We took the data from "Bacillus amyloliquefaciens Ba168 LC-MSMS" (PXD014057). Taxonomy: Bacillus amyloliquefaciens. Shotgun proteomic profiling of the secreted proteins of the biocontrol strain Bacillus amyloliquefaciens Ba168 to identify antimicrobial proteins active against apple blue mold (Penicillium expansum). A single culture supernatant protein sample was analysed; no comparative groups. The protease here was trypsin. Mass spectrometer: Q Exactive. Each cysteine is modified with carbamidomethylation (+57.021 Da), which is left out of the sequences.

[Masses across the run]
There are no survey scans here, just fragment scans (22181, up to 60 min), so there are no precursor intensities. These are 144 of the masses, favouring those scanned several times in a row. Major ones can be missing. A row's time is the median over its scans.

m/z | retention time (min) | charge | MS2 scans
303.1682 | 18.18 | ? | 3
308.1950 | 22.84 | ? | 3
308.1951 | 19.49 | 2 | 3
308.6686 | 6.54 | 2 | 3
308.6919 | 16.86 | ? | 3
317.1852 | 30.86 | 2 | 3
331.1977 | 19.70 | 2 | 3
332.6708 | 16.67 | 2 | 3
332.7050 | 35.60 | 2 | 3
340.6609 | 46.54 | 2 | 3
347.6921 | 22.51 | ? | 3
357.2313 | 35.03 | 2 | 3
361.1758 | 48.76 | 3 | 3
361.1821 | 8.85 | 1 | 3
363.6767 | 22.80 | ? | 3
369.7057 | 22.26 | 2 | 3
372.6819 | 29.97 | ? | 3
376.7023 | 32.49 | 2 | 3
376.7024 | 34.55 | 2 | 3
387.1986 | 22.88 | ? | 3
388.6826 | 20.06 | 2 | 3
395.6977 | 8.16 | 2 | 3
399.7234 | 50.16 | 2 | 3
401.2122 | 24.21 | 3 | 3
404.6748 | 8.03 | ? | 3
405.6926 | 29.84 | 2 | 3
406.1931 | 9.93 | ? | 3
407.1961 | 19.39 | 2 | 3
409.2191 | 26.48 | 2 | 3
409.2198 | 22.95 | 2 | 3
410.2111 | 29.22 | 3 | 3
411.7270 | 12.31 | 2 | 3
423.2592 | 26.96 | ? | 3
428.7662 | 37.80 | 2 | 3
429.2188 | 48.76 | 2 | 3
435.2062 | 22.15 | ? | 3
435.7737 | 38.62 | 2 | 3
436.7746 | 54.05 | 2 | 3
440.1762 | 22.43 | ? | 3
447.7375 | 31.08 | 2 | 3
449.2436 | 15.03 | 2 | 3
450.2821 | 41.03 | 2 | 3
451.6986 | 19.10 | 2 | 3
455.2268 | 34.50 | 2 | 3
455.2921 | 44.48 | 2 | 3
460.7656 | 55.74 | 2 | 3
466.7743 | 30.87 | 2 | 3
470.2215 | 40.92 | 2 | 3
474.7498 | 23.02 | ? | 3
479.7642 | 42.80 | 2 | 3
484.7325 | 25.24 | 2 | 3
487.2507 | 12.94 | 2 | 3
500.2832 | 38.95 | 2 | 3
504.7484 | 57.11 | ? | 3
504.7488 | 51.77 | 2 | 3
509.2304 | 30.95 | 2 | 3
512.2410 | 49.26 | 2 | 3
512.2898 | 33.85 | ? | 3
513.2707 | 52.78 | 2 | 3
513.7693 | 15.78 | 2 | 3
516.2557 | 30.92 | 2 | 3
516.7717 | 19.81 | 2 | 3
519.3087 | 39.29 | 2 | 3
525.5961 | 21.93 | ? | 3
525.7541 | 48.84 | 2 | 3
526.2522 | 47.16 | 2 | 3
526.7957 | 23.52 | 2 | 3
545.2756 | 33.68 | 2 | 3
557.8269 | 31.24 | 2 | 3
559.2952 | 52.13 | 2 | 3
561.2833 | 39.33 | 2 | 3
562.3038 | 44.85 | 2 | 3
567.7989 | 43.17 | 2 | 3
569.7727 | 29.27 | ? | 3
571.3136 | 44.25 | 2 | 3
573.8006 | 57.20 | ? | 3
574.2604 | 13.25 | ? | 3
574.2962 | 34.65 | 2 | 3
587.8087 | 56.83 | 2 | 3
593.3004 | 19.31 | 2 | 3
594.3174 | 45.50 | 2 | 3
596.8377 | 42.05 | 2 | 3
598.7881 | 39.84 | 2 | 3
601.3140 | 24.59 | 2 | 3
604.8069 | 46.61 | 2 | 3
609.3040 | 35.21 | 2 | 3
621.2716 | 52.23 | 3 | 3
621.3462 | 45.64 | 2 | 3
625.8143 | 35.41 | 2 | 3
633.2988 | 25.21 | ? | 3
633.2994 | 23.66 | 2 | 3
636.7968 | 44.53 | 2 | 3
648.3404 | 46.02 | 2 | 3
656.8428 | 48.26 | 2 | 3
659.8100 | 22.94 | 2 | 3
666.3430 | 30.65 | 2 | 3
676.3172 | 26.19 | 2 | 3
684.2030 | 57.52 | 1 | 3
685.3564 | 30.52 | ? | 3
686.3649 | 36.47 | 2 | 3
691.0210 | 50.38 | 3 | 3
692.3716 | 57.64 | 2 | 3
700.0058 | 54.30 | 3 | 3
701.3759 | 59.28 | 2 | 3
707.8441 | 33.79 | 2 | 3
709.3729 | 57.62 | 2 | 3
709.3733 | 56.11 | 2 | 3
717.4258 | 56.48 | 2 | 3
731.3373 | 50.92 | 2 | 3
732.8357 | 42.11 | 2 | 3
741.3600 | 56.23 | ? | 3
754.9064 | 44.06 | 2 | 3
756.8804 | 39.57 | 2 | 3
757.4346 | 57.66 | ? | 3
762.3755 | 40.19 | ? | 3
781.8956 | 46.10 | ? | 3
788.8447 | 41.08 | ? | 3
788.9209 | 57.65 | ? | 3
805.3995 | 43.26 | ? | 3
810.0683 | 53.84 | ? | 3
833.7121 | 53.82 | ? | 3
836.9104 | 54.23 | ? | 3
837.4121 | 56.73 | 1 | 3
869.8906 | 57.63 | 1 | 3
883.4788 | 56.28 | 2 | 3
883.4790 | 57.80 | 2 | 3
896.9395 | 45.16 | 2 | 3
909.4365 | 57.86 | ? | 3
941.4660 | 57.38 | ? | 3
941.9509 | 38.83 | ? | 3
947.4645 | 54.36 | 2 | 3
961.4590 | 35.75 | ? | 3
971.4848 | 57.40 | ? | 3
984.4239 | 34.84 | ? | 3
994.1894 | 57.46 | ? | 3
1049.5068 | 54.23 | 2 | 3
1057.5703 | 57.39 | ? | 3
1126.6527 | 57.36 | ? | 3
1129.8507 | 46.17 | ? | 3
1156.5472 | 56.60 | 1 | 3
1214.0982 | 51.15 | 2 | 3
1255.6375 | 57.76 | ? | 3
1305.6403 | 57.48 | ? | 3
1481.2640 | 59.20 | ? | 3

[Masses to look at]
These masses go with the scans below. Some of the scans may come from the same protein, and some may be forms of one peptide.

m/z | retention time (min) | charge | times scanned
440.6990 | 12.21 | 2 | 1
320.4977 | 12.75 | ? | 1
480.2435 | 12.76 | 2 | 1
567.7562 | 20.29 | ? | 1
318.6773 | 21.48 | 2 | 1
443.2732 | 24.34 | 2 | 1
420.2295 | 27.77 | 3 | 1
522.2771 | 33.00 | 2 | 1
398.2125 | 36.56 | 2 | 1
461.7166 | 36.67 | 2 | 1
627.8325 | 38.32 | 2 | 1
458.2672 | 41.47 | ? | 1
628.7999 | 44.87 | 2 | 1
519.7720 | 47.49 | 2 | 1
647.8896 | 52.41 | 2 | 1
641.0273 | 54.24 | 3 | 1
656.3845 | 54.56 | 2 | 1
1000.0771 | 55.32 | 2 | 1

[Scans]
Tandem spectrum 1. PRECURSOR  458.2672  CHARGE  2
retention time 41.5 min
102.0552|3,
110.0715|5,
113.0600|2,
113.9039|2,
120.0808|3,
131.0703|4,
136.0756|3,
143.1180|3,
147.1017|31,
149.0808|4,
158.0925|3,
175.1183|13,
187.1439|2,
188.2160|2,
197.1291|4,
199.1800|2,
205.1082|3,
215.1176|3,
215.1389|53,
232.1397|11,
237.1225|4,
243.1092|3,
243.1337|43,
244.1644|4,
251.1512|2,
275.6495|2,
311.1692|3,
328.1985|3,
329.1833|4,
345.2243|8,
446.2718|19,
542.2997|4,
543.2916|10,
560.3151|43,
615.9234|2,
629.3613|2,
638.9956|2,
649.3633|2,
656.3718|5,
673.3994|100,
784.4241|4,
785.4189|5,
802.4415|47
Proposed peptide: IELNTLGR
ID confidence: 0.99
From: Asparagine--tRNA ligase (asnS, A0AAP7N8L3)
Fragment assignments: immonium E = 102.06, y1-NH3+ = 158.09, y1+ = 175.12, a2+ = 215.14, y2+ = 232.14, b2+ = 243.13, internal-LNT-H2O = 311.17, y3-NH3+ = 328.20, internal-LNT = 329.18, y3+ = 345.22, y4+ = 446.27, y5-H2O+ = 542.30, y5-NH3+ = 543.29, y5+ = 560.32, y6-NH3+ = 656.37, y6+ = 673.40, y7-H2O+ = 784.42, y7-NH3+ = 785.42, y7+ = 802.44

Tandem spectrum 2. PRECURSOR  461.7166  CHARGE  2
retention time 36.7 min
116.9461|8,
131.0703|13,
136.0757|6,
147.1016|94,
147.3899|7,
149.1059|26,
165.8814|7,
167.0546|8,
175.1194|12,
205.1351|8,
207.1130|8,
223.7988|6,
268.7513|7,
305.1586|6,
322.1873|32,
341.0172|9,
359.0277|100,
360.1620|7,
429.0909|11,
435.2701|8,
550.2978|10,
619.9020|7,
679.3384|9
Proposed peptide: ENEDIFR
ID confidence: 0.99
From: Fe-S cluster assembly protein SufB (BKP66_09530, A0A9Q5JS84)
Fragment assignments: y1+ = 175.12, y2-NH3+ = 305.16, y2+ = 322.19, y3+ = 435.27, y4+ = 550.30, y5+ = 679.34

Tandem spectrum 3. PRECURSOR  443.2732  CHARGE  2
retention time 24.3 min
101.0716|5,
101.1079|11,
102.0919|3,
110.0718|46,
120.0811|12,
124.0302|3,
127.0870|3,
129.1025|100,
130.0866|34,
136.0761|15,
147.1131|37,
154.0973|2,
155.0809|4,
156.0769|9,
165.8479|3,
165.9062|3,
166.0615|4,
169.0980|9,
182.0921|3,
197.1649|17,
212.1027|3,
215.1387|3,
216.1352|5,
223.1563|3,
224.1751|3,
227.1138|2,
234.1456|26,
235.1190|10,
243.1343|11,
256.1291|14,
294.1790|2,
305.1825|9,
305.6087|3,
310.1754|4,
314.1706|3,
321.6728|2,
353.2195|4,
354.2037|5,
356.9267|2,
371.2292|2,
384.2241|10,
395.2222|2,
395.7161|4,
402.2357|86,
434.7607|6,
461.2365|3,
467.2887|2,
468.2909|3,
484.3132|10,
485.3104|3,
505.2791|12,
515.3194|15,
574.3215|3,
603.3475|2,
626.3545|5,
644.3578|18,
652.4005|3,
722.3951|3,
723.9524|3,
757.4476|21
Proposed peptide: KLEIPASK
ID confidence: 0.99
From: Small ribosomal subunit protein uS8 (rpsH, A0A0D7XL91)
Fragment assignments: a1+ = 101.11, y1-H2O+ = 129.10, y1-NH3+ = 130.09, y1+ = 147.11, internal-PA = 169.10, internal-LE-CO = 215.14, y2-H2O+ = 216.14, b2-H2O+ = 224.18, y2+ = 234.15, internal-LE = 243.13, internal-PAS = 256.13, y3+ = 305.18, y6-NH3++ = 314.17, b3-H2O+ = 353.22, b3-NH3+ = 354.20, b3+ = 371.23, y4-H2O+ = 384.22, y4+ = 402.24, p-NH3++ = 434.76, b4-NH3+ = 467.29, b4+ = 484.31, y5+ = 515.32, y6-H2O+ = 626.35, y6+ = 644.36, b6+ = 652.40, y7+ = 757.45

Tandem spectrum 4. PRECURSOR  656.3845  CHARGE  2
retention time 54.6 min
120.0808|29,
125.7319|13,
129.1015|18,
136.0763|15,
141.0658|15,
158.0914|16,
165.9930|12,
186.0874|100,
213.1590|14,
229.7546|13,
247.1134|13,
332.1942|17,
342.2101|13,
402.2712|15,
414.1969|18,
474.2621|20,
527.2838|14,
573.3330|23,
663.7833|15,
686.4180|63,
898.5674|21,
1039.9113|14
Proposed peptide: ANLDLVLVAANAK
ID confidence: 0.99
From: Translation initiation factor IF-3 (infC, A0A9Q3LGF3)
Fragment assignments: y1-H2O+ = 129.10, a2+ = 158.09, b2+ = 186.09, internal-LV = 213.16, y3+ = 332.19, b4+ = 414.20, y5+ = 474.26, b5+ = 527.28, y6+ = 573.33, y7+ = 686.42, y9+ = 898.57

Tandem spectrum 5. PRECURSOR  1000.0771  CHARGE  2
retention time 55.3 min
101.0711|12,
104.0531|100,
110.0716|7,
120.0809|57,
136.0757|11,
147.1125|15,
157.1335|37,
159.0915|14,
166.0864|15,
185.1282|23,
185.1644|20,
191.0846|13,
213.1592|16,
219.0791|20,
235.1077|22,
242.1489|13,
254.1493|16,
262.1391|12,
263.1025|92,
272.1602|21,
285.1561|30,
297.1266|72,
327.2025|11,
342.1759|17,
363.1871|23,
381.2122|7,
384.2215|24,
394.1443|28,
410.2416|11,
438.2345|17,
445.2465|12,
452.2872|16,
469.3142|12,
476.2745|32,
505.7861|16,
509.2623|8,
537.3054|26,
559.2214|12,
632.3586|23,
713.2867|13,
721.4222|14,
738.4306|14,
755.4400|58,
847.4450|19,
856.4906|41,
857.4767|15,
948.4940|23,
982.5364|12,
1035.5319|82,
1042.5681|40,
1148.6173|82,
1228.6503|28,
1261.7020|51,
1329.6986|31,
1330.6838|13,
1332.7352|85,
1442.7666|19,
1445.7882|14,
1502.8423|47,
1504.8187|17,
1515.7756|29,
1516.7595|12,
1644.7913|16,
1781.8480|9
Proposed peptide: VLNGLGIAIISTSQGVLTDK
ID confidence: 0.99
From: Small ribosomal subunit protein uS8 (rpsH, A0A0D7XL91)
Fragment assignments: immonium Q = 101.07, y1+ = 147.11, a2+ = 185.16, b2+ = 213.16, internal-GIA = 242.15, y2+ = 262.14, internal-LNG = 285.16, b3+ = 327.20, internal-NGLG = 342.18, y3+ = 363.19, b4+ = 384.22, y4+ = 476.27, y10-H2O++ = 509.26, b6-NH3+ = 537.31, y6+ = 632.36, b8-NH3+ = 721.42, y8+ = 847.45, y9+ = 948.49, y10+ = 1035.53, y11+ = 1148.62, y12+ = 1261.70, y13+ = 1332.74, y15+ = 1502.84

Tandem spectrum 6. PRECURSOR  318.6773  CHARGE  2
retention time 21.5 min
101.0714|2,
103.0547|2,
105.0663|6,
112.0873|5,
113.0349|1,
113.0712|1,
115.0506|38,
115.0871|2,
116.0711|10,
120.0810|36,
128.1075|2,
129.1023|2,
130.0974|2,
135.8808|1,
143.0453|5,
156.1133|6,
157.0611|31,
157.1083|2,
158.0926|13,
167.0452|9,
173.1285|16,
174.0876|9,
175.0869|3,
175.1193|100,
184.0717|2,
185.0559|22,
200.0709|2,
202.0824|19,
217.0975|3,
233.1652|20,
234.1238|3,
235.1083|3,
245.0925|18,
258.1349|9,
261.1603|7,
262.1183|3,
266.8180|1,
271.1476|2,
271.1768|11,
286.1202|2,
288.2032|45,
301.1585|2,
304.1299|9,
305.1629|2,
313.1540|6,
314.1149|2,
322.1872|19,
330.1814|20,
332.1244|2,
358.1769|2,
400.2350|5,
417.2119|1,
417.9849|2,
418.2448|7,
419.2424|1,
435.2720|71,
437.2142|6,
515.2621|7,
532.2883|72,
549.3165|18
Proposed peptide: unassigned

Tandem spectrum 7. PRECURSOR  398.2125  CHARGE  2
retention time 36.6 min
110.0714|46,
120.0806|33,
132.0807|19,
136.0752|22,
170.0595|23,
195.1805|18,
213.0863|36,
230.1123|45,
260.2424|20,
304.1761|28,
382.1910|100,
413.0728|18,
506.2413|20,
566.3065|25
Proposed peptide: MIHLAPN
ID confidence: 0.30
From: Fe-S cluster assembly protein SufB (BKP66_09530, A0A9Q5JS84), if the peptide is right
Fragment assignments: immonium H = 110.07, y2-NH3+ = 213.09, y2+ = 230.11, b3+ = 382.19, b5+ = 566.31

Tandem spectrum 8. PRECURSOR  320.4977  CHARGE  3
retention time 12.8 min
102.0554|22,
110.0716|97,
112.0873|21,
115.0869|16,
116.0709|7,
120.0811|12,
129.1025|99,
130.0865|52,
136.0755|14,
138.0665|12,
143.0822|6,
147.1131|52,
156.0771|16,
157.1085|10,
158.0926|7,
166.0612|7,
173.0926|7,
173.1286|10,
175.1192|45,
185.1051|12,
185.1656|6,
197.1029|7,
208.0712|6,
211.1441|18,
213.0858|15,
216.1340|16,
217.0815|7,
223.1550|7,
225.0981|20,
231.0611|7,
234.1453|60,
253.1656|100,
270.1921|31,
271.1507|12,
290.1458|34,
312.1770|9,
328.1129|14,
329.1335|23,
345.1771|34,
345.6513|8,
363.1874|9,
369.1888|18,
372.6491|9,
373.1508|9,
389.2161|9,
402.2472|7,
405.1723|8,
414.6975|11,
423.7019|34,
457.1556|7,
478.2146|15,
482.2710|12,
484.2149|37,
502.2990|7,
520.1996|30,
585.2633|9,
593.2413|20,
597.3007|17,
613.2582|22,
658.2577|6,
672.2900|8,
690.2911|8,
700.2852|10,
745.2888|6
Proposed peptide: IRPDDESK
ID confidence: 0.99
From: serine-type D-Ala-D-Ala carboxypeptidase (BKP66_16085, A0AAP7N4L0)
Fragment assignments: immonium E = 102.06, immonium R-NH3 = 112.09, y1-H2O+ = 129.10, y1-NH3+ = 130.09, y1+ = 147.11, y3-H2O++ = 173.09, b3-H2O++ = 175.12, internal-PD = 213.09, y2-H2O+ = 216.13, internal-ES = 217.08, internal-DD = 231.06, y2+ = 234.15, b2-NH3+ = 253.17, b2+ = 270.19, b5-H2O++ = 290.15, internal-PDD = 328.11, y3-H2O+ = 345.18, y6++ = 345.65, y3+ = 363.19, internal-RPD = 369.19, y7-H2O++ = 414.70, y7++ = 423.70, internal-PDDE = 457.16, y4+ = 478.21, b4+ = 482.27, internal-RPDD = 484.21, y5+ = 593.24, b5+ = 597.30, y6-H2O+ = 672.29, y6+ = 690.29

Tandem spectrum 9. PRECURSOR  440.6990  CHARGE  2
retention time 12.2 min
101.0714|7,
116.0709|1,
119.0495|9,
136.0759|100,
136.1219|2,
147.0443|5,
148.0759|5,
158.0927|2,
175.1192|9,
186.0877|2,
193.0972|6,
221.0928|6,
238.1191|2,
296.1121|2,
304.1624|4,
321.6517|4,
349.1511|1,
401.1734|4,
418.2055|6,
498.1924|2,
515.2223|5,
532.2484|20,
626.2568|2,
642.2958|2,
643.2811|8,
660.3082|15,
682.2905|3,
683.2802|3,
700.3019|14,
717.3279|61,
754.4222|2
Proposed peptide: YGQNNER
ID confidence: 0.99
From: Small ribosomal subunit protein uS8 (rpsH, A0A0D7XL91)
Fragment assignments: immonium Q = 101.07, immonium Y = 136.08, y1-NH3+ = 158.09, y1+ = 175.12, internal-GQ = 186.09, a2+ = 193.10, b2+ = 221.09, y2+ = 304.16, y5-H2O++ = 321.65, b3+ = 349.15, y3+ = 418.21, y4-NH3+ = 515.22, y4+ = 532.25, y5-H2O+ = 642.30, y5-NH3+ = 643.28, y5+ = 660.31, y6-NH3+ = 700.30, y6+ = 717.33

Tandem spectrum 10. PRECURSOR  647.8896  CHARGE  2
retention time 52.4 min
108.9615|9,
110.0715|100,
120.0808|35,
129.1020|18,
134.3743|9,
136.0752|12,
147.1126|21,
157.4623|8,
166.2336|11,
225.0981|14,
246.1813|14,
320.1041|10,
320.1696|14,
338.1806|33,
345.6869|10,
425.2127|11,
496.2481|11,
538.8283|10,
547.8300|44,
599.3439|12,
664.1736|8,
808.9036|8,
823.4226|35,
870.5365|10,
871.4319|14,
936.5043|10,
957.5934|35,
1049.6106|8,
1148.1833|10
Proposed peptide: SLHSAVVEIIVK
ID confidence: 0.99
From: Fe-S cluster assembly protein SufB (BKP66_09530, A0A9Q5JS84)
Fragment assignments: immonium H = 110.07, y1-H2O+ = 129.10, y1+ = 147.11, internal-HS = 225.10, y2+ = 246.18, b3-H2O+ = 320.17, b3+ = 338.18, b4+ = 425.21, b5+ = 496.25, y10-H2O++ = 538.83, y10++ = 547.83, b8+ = 823.42, b9+ = 936.50, y9+ = 957.59, b10+ = 1049.61

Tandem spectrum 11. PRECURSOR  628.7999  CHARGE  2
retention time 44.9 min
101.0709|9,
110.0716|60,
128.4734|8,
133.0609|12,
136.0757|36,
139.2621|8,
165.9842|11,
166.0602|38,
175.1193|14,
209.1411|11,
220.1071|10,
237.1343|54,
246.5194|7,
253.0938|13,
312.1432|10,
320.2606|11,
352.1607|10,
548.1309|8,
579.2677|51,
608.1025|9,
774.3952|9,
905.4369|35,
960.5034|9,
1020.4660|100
Proposed peptide: VHDMDLLEER
ID confidence: 0.99
From: Asparagine--tRNA ligase (asnS, A0AAP7N8L3)
Fragment assignments: immonium H = 110.07, y1+ = 175.12, a2+ = 209.14, b2+ = 237.13, internal-HD = 253.09, b3+ = 352.16, y9++ = 579.27, y6+ = 774.40, y7+ = 905.44, y8+ = 1020.47

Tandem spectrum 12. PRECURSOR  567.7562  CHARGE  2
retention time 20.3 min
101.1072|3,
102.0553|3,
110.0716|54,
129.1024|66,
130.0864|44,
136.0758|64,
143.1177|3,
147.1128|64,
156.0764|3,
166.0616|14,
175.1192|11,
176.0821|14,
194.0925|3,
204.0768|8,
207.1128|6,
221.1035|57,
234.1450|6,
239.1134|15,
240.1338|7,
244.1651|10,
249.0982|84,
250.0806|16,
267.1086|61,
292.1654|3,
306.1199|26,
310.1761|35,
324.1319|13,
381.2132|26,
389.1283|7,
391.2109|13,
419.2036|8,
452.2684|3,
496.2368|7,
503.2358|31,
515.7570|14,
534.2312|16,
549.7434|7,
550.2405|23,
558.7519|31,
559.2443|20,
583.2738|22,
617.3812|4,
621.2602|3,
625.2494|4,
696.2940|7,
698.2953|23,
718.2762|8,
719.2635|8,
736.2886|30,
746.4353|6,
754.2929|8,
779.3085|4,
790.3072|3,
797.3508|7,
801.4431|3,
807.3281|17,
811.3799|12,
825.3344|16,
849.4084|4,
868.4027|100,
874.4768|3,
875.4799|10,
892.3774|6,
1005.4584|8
Proposed peptide: EHGLDSDAYK
ID confidence: 0.99
From: Asparagine--tRNA ligase (asnS, A0AAP7N8L3)
Fragment assignments: immonium K = 101.11, a1+ = 102.06, immonium H = 110.07, y1-H2O+ = 129.10, y1-NH3+ = 130.09, immonium Y = 136.08, y1+ = 147.11, a2+ = 239.11, b2-H2O+ = 249.10, b2+ = 267.11, y2-H2O+ = 292.17, b3-H2O+ = 306.12, y2+ = 310.18, b3+ = 324.13, y3+ = 381.21, internal-DSDA = 389.13, b4-H2O+ = 419.20, y4+ = 496.24, y9++ = 503.24, b5-H2O+ = 534.23, p-H2O++ = 558.75, p-NH3++ = 559.24, y5+ = 583.27, b6-H2O+ = 621.26, y6+ = 698.30, b7-H2O+ = 736.29, b7+ = 754.29, b8-H2O+ = 807.33, y7+ = 811.38, b8+ = 825.33, y8+ = 868.40, y9+ = 1005.46

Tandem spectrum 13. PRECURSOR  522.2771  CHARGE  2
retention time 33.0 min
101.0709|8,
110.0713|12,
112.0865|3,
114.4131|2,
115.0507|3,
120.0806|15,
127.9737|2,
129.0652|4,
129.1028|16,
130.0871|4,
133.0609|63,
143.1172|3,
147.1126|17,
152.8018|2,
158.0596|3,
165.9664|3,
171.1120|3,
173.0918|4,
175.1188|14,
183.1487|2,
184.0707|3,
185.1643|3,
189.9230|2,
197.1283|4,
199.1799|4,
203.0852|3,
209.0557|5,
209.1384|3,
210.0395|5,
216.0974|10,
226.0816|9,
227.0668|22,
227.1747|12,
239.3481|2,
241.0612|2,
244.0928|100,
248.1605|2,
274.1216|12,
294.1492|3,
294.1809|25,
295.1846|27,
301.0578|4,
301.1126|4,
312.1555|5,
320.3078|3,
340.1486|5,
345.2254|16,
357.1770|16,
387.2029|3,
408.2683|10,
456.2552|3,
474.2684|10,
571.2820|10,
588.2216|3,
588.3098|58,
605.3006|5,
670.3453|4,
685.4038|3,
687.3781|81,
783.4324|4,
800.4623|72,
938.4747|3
Proposed peptide: DQLVNEGIR
ID confidence: 0.99
From: Translation initiation factor IF-3 (infC, A0A9Q3LGF3)
Fragment assignments: immonium Q = 101.07, immonium R-NH3 = 112.09, internal-GI-CO = 143.12, internal-GI = 171.11, y1+ = 175.12, a2+ = 216.10, b2-H2O+ = 226.08, b2-NH3+ = 227.07, b2+ = 244.09, internal-NEG = 301.11, b3-NH3+ = 340.15, y3+ = 345.23, b3+ = 357.18, y4-H2O+ = 456.26, y4+ = 474.27, y5-NH3+ = 571.28, y5+ = 588.31, y6-NH3+ = 670.35, y6+ = 687.38, y7-NH3+ = 783.43, y7+ = 800.46

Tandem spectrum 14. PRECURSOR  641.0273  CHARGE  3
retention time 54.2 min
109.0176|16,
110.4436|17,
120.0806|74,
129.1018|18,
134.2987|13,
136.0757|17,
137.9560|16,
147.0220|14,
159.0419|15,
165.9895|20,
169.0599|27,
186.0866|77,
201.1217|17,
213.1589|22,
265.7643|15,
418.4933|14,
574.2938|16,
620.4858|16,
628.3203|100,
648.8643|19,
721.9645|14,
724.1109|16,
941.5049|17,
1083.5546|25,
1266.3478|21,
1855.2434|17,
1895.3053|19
Against scan 4, this peptide measures about 609.31 Da heavier. Recurring here: scan 4's b2+. Moved by the same mass: scan 4's y3+ to 941.50 (y8+ here), y5+ to 1083.55 (y10+ here).
Proposed peptide: ANLDLVLVAANAKPPVCR
ID confidence: 0.60
From: Translation initiation factor IF-3 (infC, A0A9Q3LGF3), if the peptide is right
Fragment assignments: b2-NH3+ = 169.06, b2+ = 186.09, y5+ = 628.32, y8+ = 941.50, y10+ = 1083.55

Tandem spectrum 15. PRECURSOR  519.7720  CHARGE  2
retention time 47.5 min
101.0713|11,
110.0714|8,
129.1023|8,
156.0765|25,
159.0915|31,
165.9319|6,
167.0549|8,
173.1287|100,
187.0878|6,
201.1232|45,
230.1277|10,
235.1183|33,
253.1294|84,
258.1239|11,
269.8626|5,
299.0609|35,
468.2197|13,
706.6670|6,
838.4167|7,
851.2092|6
Proposed peptide: TVAWISGAPH
ID confidence: 0.85
From: Asparagine--tRNA ligase (asnS, A0AAP7N8L3)
Fragment assignments: immonium H = 110.07, y1+ = 156.08, immonium W = 159.09, a2+ = 173.13, b2+ = 201.12, internal-AW-CO = 230.13, y2-H2O+ = 235.12, y2+ = 253.13, internal-AW = 258.12, y5+ = 468.22, y8+ = 838.42

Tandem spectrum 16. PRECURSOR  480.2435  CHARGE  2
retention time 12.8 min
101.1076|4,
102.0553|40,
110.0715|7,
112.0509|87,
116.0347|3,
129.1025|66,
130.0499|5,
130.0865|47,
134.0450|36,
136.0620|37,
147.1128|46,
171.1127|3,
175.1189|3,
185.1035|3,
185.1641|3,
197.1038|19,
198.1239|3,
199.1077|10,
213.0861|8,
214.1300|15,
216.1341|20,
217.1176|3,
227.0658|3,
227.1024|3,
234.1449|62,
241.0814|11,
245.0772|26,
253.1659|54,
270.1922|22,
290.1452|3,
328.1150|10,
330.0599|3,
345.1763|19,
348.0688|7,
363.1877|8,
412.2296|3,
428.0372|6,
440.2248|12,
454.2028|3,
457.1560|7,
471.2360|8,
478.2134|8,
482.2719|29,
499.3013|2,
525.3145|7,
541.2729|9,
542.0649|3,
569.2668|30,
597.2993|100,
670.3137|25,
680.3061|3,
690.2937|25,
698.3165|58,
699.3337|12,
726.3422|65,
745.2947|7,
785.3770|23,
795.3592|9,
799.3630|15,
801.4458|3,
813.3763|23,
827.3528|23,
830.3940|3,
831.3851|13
Same neutral mass as scan 8, at another charge and at about the same time. Recurring here: that scan's b2+, b4+, b5+, y1+, y2+, y3+, y4+ and y6+.
Proposed peptide: IRPDDESK
ID confidence: 0.99
From: serine-type D-Ala-D-Ala carboxypeptidase (BKP66_16085, A0AAP7N4L0)
Fragment assignments: immonium K = 101.11, immonium E = 102.06, y1-H2O+ = 129.10, y1-NH3+ = 130.09, y1+ = 147.11, internal-PD = 213.09, y2-H2O+ = 216.13, y2-NH3+ = 217.12, internal-DE-H2O = 227.07, y2+ = 234.14, internal-DE = 245.08, b2-NH3+ = 253.17, b2+ = 270.19, b5-H2O++ = 290.15, internal-PDD = 328.12, y3-H2O+ = 345.18, y3+ = 363.19, internal-PDDE = 457.16, p-H2O++ = 471.24, y4+ = 478.21, b4+ = 482.27, b5+ = 597.30, y6+ = 690.29, b6+ = 726.34, a7+ = 785.38, b7-H2O+ = 795.36, b7+ = 813.38

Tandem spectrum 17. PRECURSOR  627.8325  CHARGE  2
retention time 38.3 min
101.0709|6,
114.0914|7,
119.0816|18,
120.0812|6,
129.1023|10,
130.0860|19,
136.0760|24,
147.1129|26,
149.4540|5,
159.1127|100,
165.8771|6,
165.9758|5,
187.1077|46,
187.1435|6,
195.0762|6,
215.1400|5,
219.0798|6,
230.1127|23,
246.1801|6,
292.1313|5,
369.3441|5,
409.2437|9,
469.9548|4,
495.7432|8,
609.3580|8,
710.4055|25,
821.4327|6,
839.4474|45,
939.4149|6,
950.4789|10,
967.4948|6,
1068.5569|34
Proposed peptide: SVTQETSLYVK
ID confidence: 0.99
From: Asparagine--tRNA ligase (asnS, A0AAP7N8L3)
Fragment assignments: immonium Q = 101.07, y1-H2O+ = 129.10, y1-NH3+ = 130.09, immonium Y = 136.08, y1+ = 147.11, a2+ = 159.11, b2+ = 187.11, internal-TQ = 230.11, y2+ = 246.18, y3+ = 409.24, y5+ = 609.36, y6+ = 710.41, y7-H2O+ = 821.43, y7+ = 839.45, y8-NH3+ = 950.48, y8+ = 967.49, y9+ = 1068.56

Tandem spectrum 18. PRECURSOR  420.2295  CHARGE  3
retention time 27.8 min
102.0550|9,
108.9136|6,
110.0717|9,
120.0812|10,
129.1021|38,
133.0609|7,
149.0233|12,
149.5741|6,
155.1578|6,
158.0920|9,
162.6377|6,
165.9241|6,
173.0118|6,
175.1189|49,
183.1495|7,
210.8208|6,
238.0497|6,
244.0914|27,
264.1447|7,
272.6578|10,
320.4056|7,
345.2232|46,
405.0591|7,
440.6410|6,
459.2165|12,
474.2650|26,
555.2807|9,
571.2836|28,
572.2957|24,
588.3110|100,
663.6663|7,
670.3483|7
Relative to scan 13, this peptide measures about 215.13 Da heavier. Recurring here: that scan's y1+, y3+, y4+ and y5+. Shifted by that mass: that scan's b2+ to 459.22 (b4+ here), b3+ to 572.30 (b5+ here).
Proposed peptide: SKDQLVNEGIR
ID confidence: 0.98
From: Translation initiation factor IF-3 (infC, A0A9Q3LGF3)
Fragment assignments: immonium E = 102.06, y1-NH3+ = 158.09, y1+ = 175.12, internal-DQ = 244.09, y3+ = 345.22, b4+ = 459.22, y4+ = 474.27, b5-NH3+ = 555.28, y5-NH3+ = 571.28, b5+ = 572.30, y5+ = 588.31, y6-NH3+ = 670.35

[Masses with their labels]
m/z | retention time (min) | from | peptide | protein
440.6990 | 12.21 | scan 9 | YGQNNER | rpsH
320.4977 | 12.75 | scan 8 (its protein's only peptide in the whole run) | IRPDDESK | serine-type D-Ala-D-Ala carboxypeptidase (A0AAP7N4L0) (rests on one peptide)
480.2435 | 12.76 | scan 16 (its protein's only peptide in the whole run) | IRPDDESK | serine-type D-Ala-D-Ala carboxypeptidase (A0AAP7N4L0) (rests on one peptide)
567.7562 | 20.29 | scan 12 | EHGLDSDAYK | asnS
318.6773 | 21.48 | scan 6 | unknown | -
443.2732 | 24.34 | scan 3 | KLEIPASK | rpsH
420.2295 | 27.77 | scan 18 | SKDQLVNEGIR | infC
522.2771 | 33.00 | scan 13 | DQLVNEGIR | infC
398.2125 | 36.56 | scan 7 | MIHLAPN (only a guess) | Fe-S cluster assembly protein SufB (A0A9Q5JS84), if the peptide is right
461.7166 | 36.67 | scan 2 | ENEDIFR | Fe-S cluster assembly protein SufB (A0A9Q5JS84)
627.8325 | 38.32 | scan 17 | SVTQETSLYVK | asnS
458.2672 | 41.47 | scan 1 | IELNTLGR | asnS
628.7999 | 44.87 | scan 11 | VHDMDLLEER | asnS
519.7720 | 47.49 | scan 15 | TVAWISGAPH | asnS
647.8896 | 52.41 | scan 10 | SLHSAVVEIIVK | Fe-S cluster assembly protein SufB (A0A9Q5JS84)
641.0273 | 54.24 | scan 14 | ANLDLVLVAANAKPPVCR (uncertain) | infC, if the peptide is right
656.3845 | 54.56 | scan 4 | ANLDLVLVAANAK | infC
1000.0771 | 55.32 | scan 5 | VLNGLGIAIISTSQGVLTDK | rpsH

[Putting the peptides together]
- Scans 1, 11, 12, 15 and 17: 5 peptides of Asparagine--tRNA ligase (asnS, A0AAP7N8L3). These scans cover residues 62-72, 255-262, 361-370, 373-382 and 405-414 of its 430 residues.
- Scans 2 and 10: 2 peptides of Fe-S cluster assembly protein SufB (BKP66_09530, A0A9Q5JS84). These scans cover residues 152-158 and 240-251 of its 465 residues. Scan 7 may belong here too.
- Scans 3, 5 and 9: 3 peptides of Small ribosomal subunit protein uS8 (rpsH, A0A0D7XL91). These scans cover residues 24-31, 66-72 and 97-116 of its 132 residues.
- Scans 4, 13 and 18: 3 peptides of Translation initiation factor IF-3 (infC, A0A9Q3LGF3). These scans cover residues 3-13 and 42-54 of its 173 residues. Scan 14 may belong here too.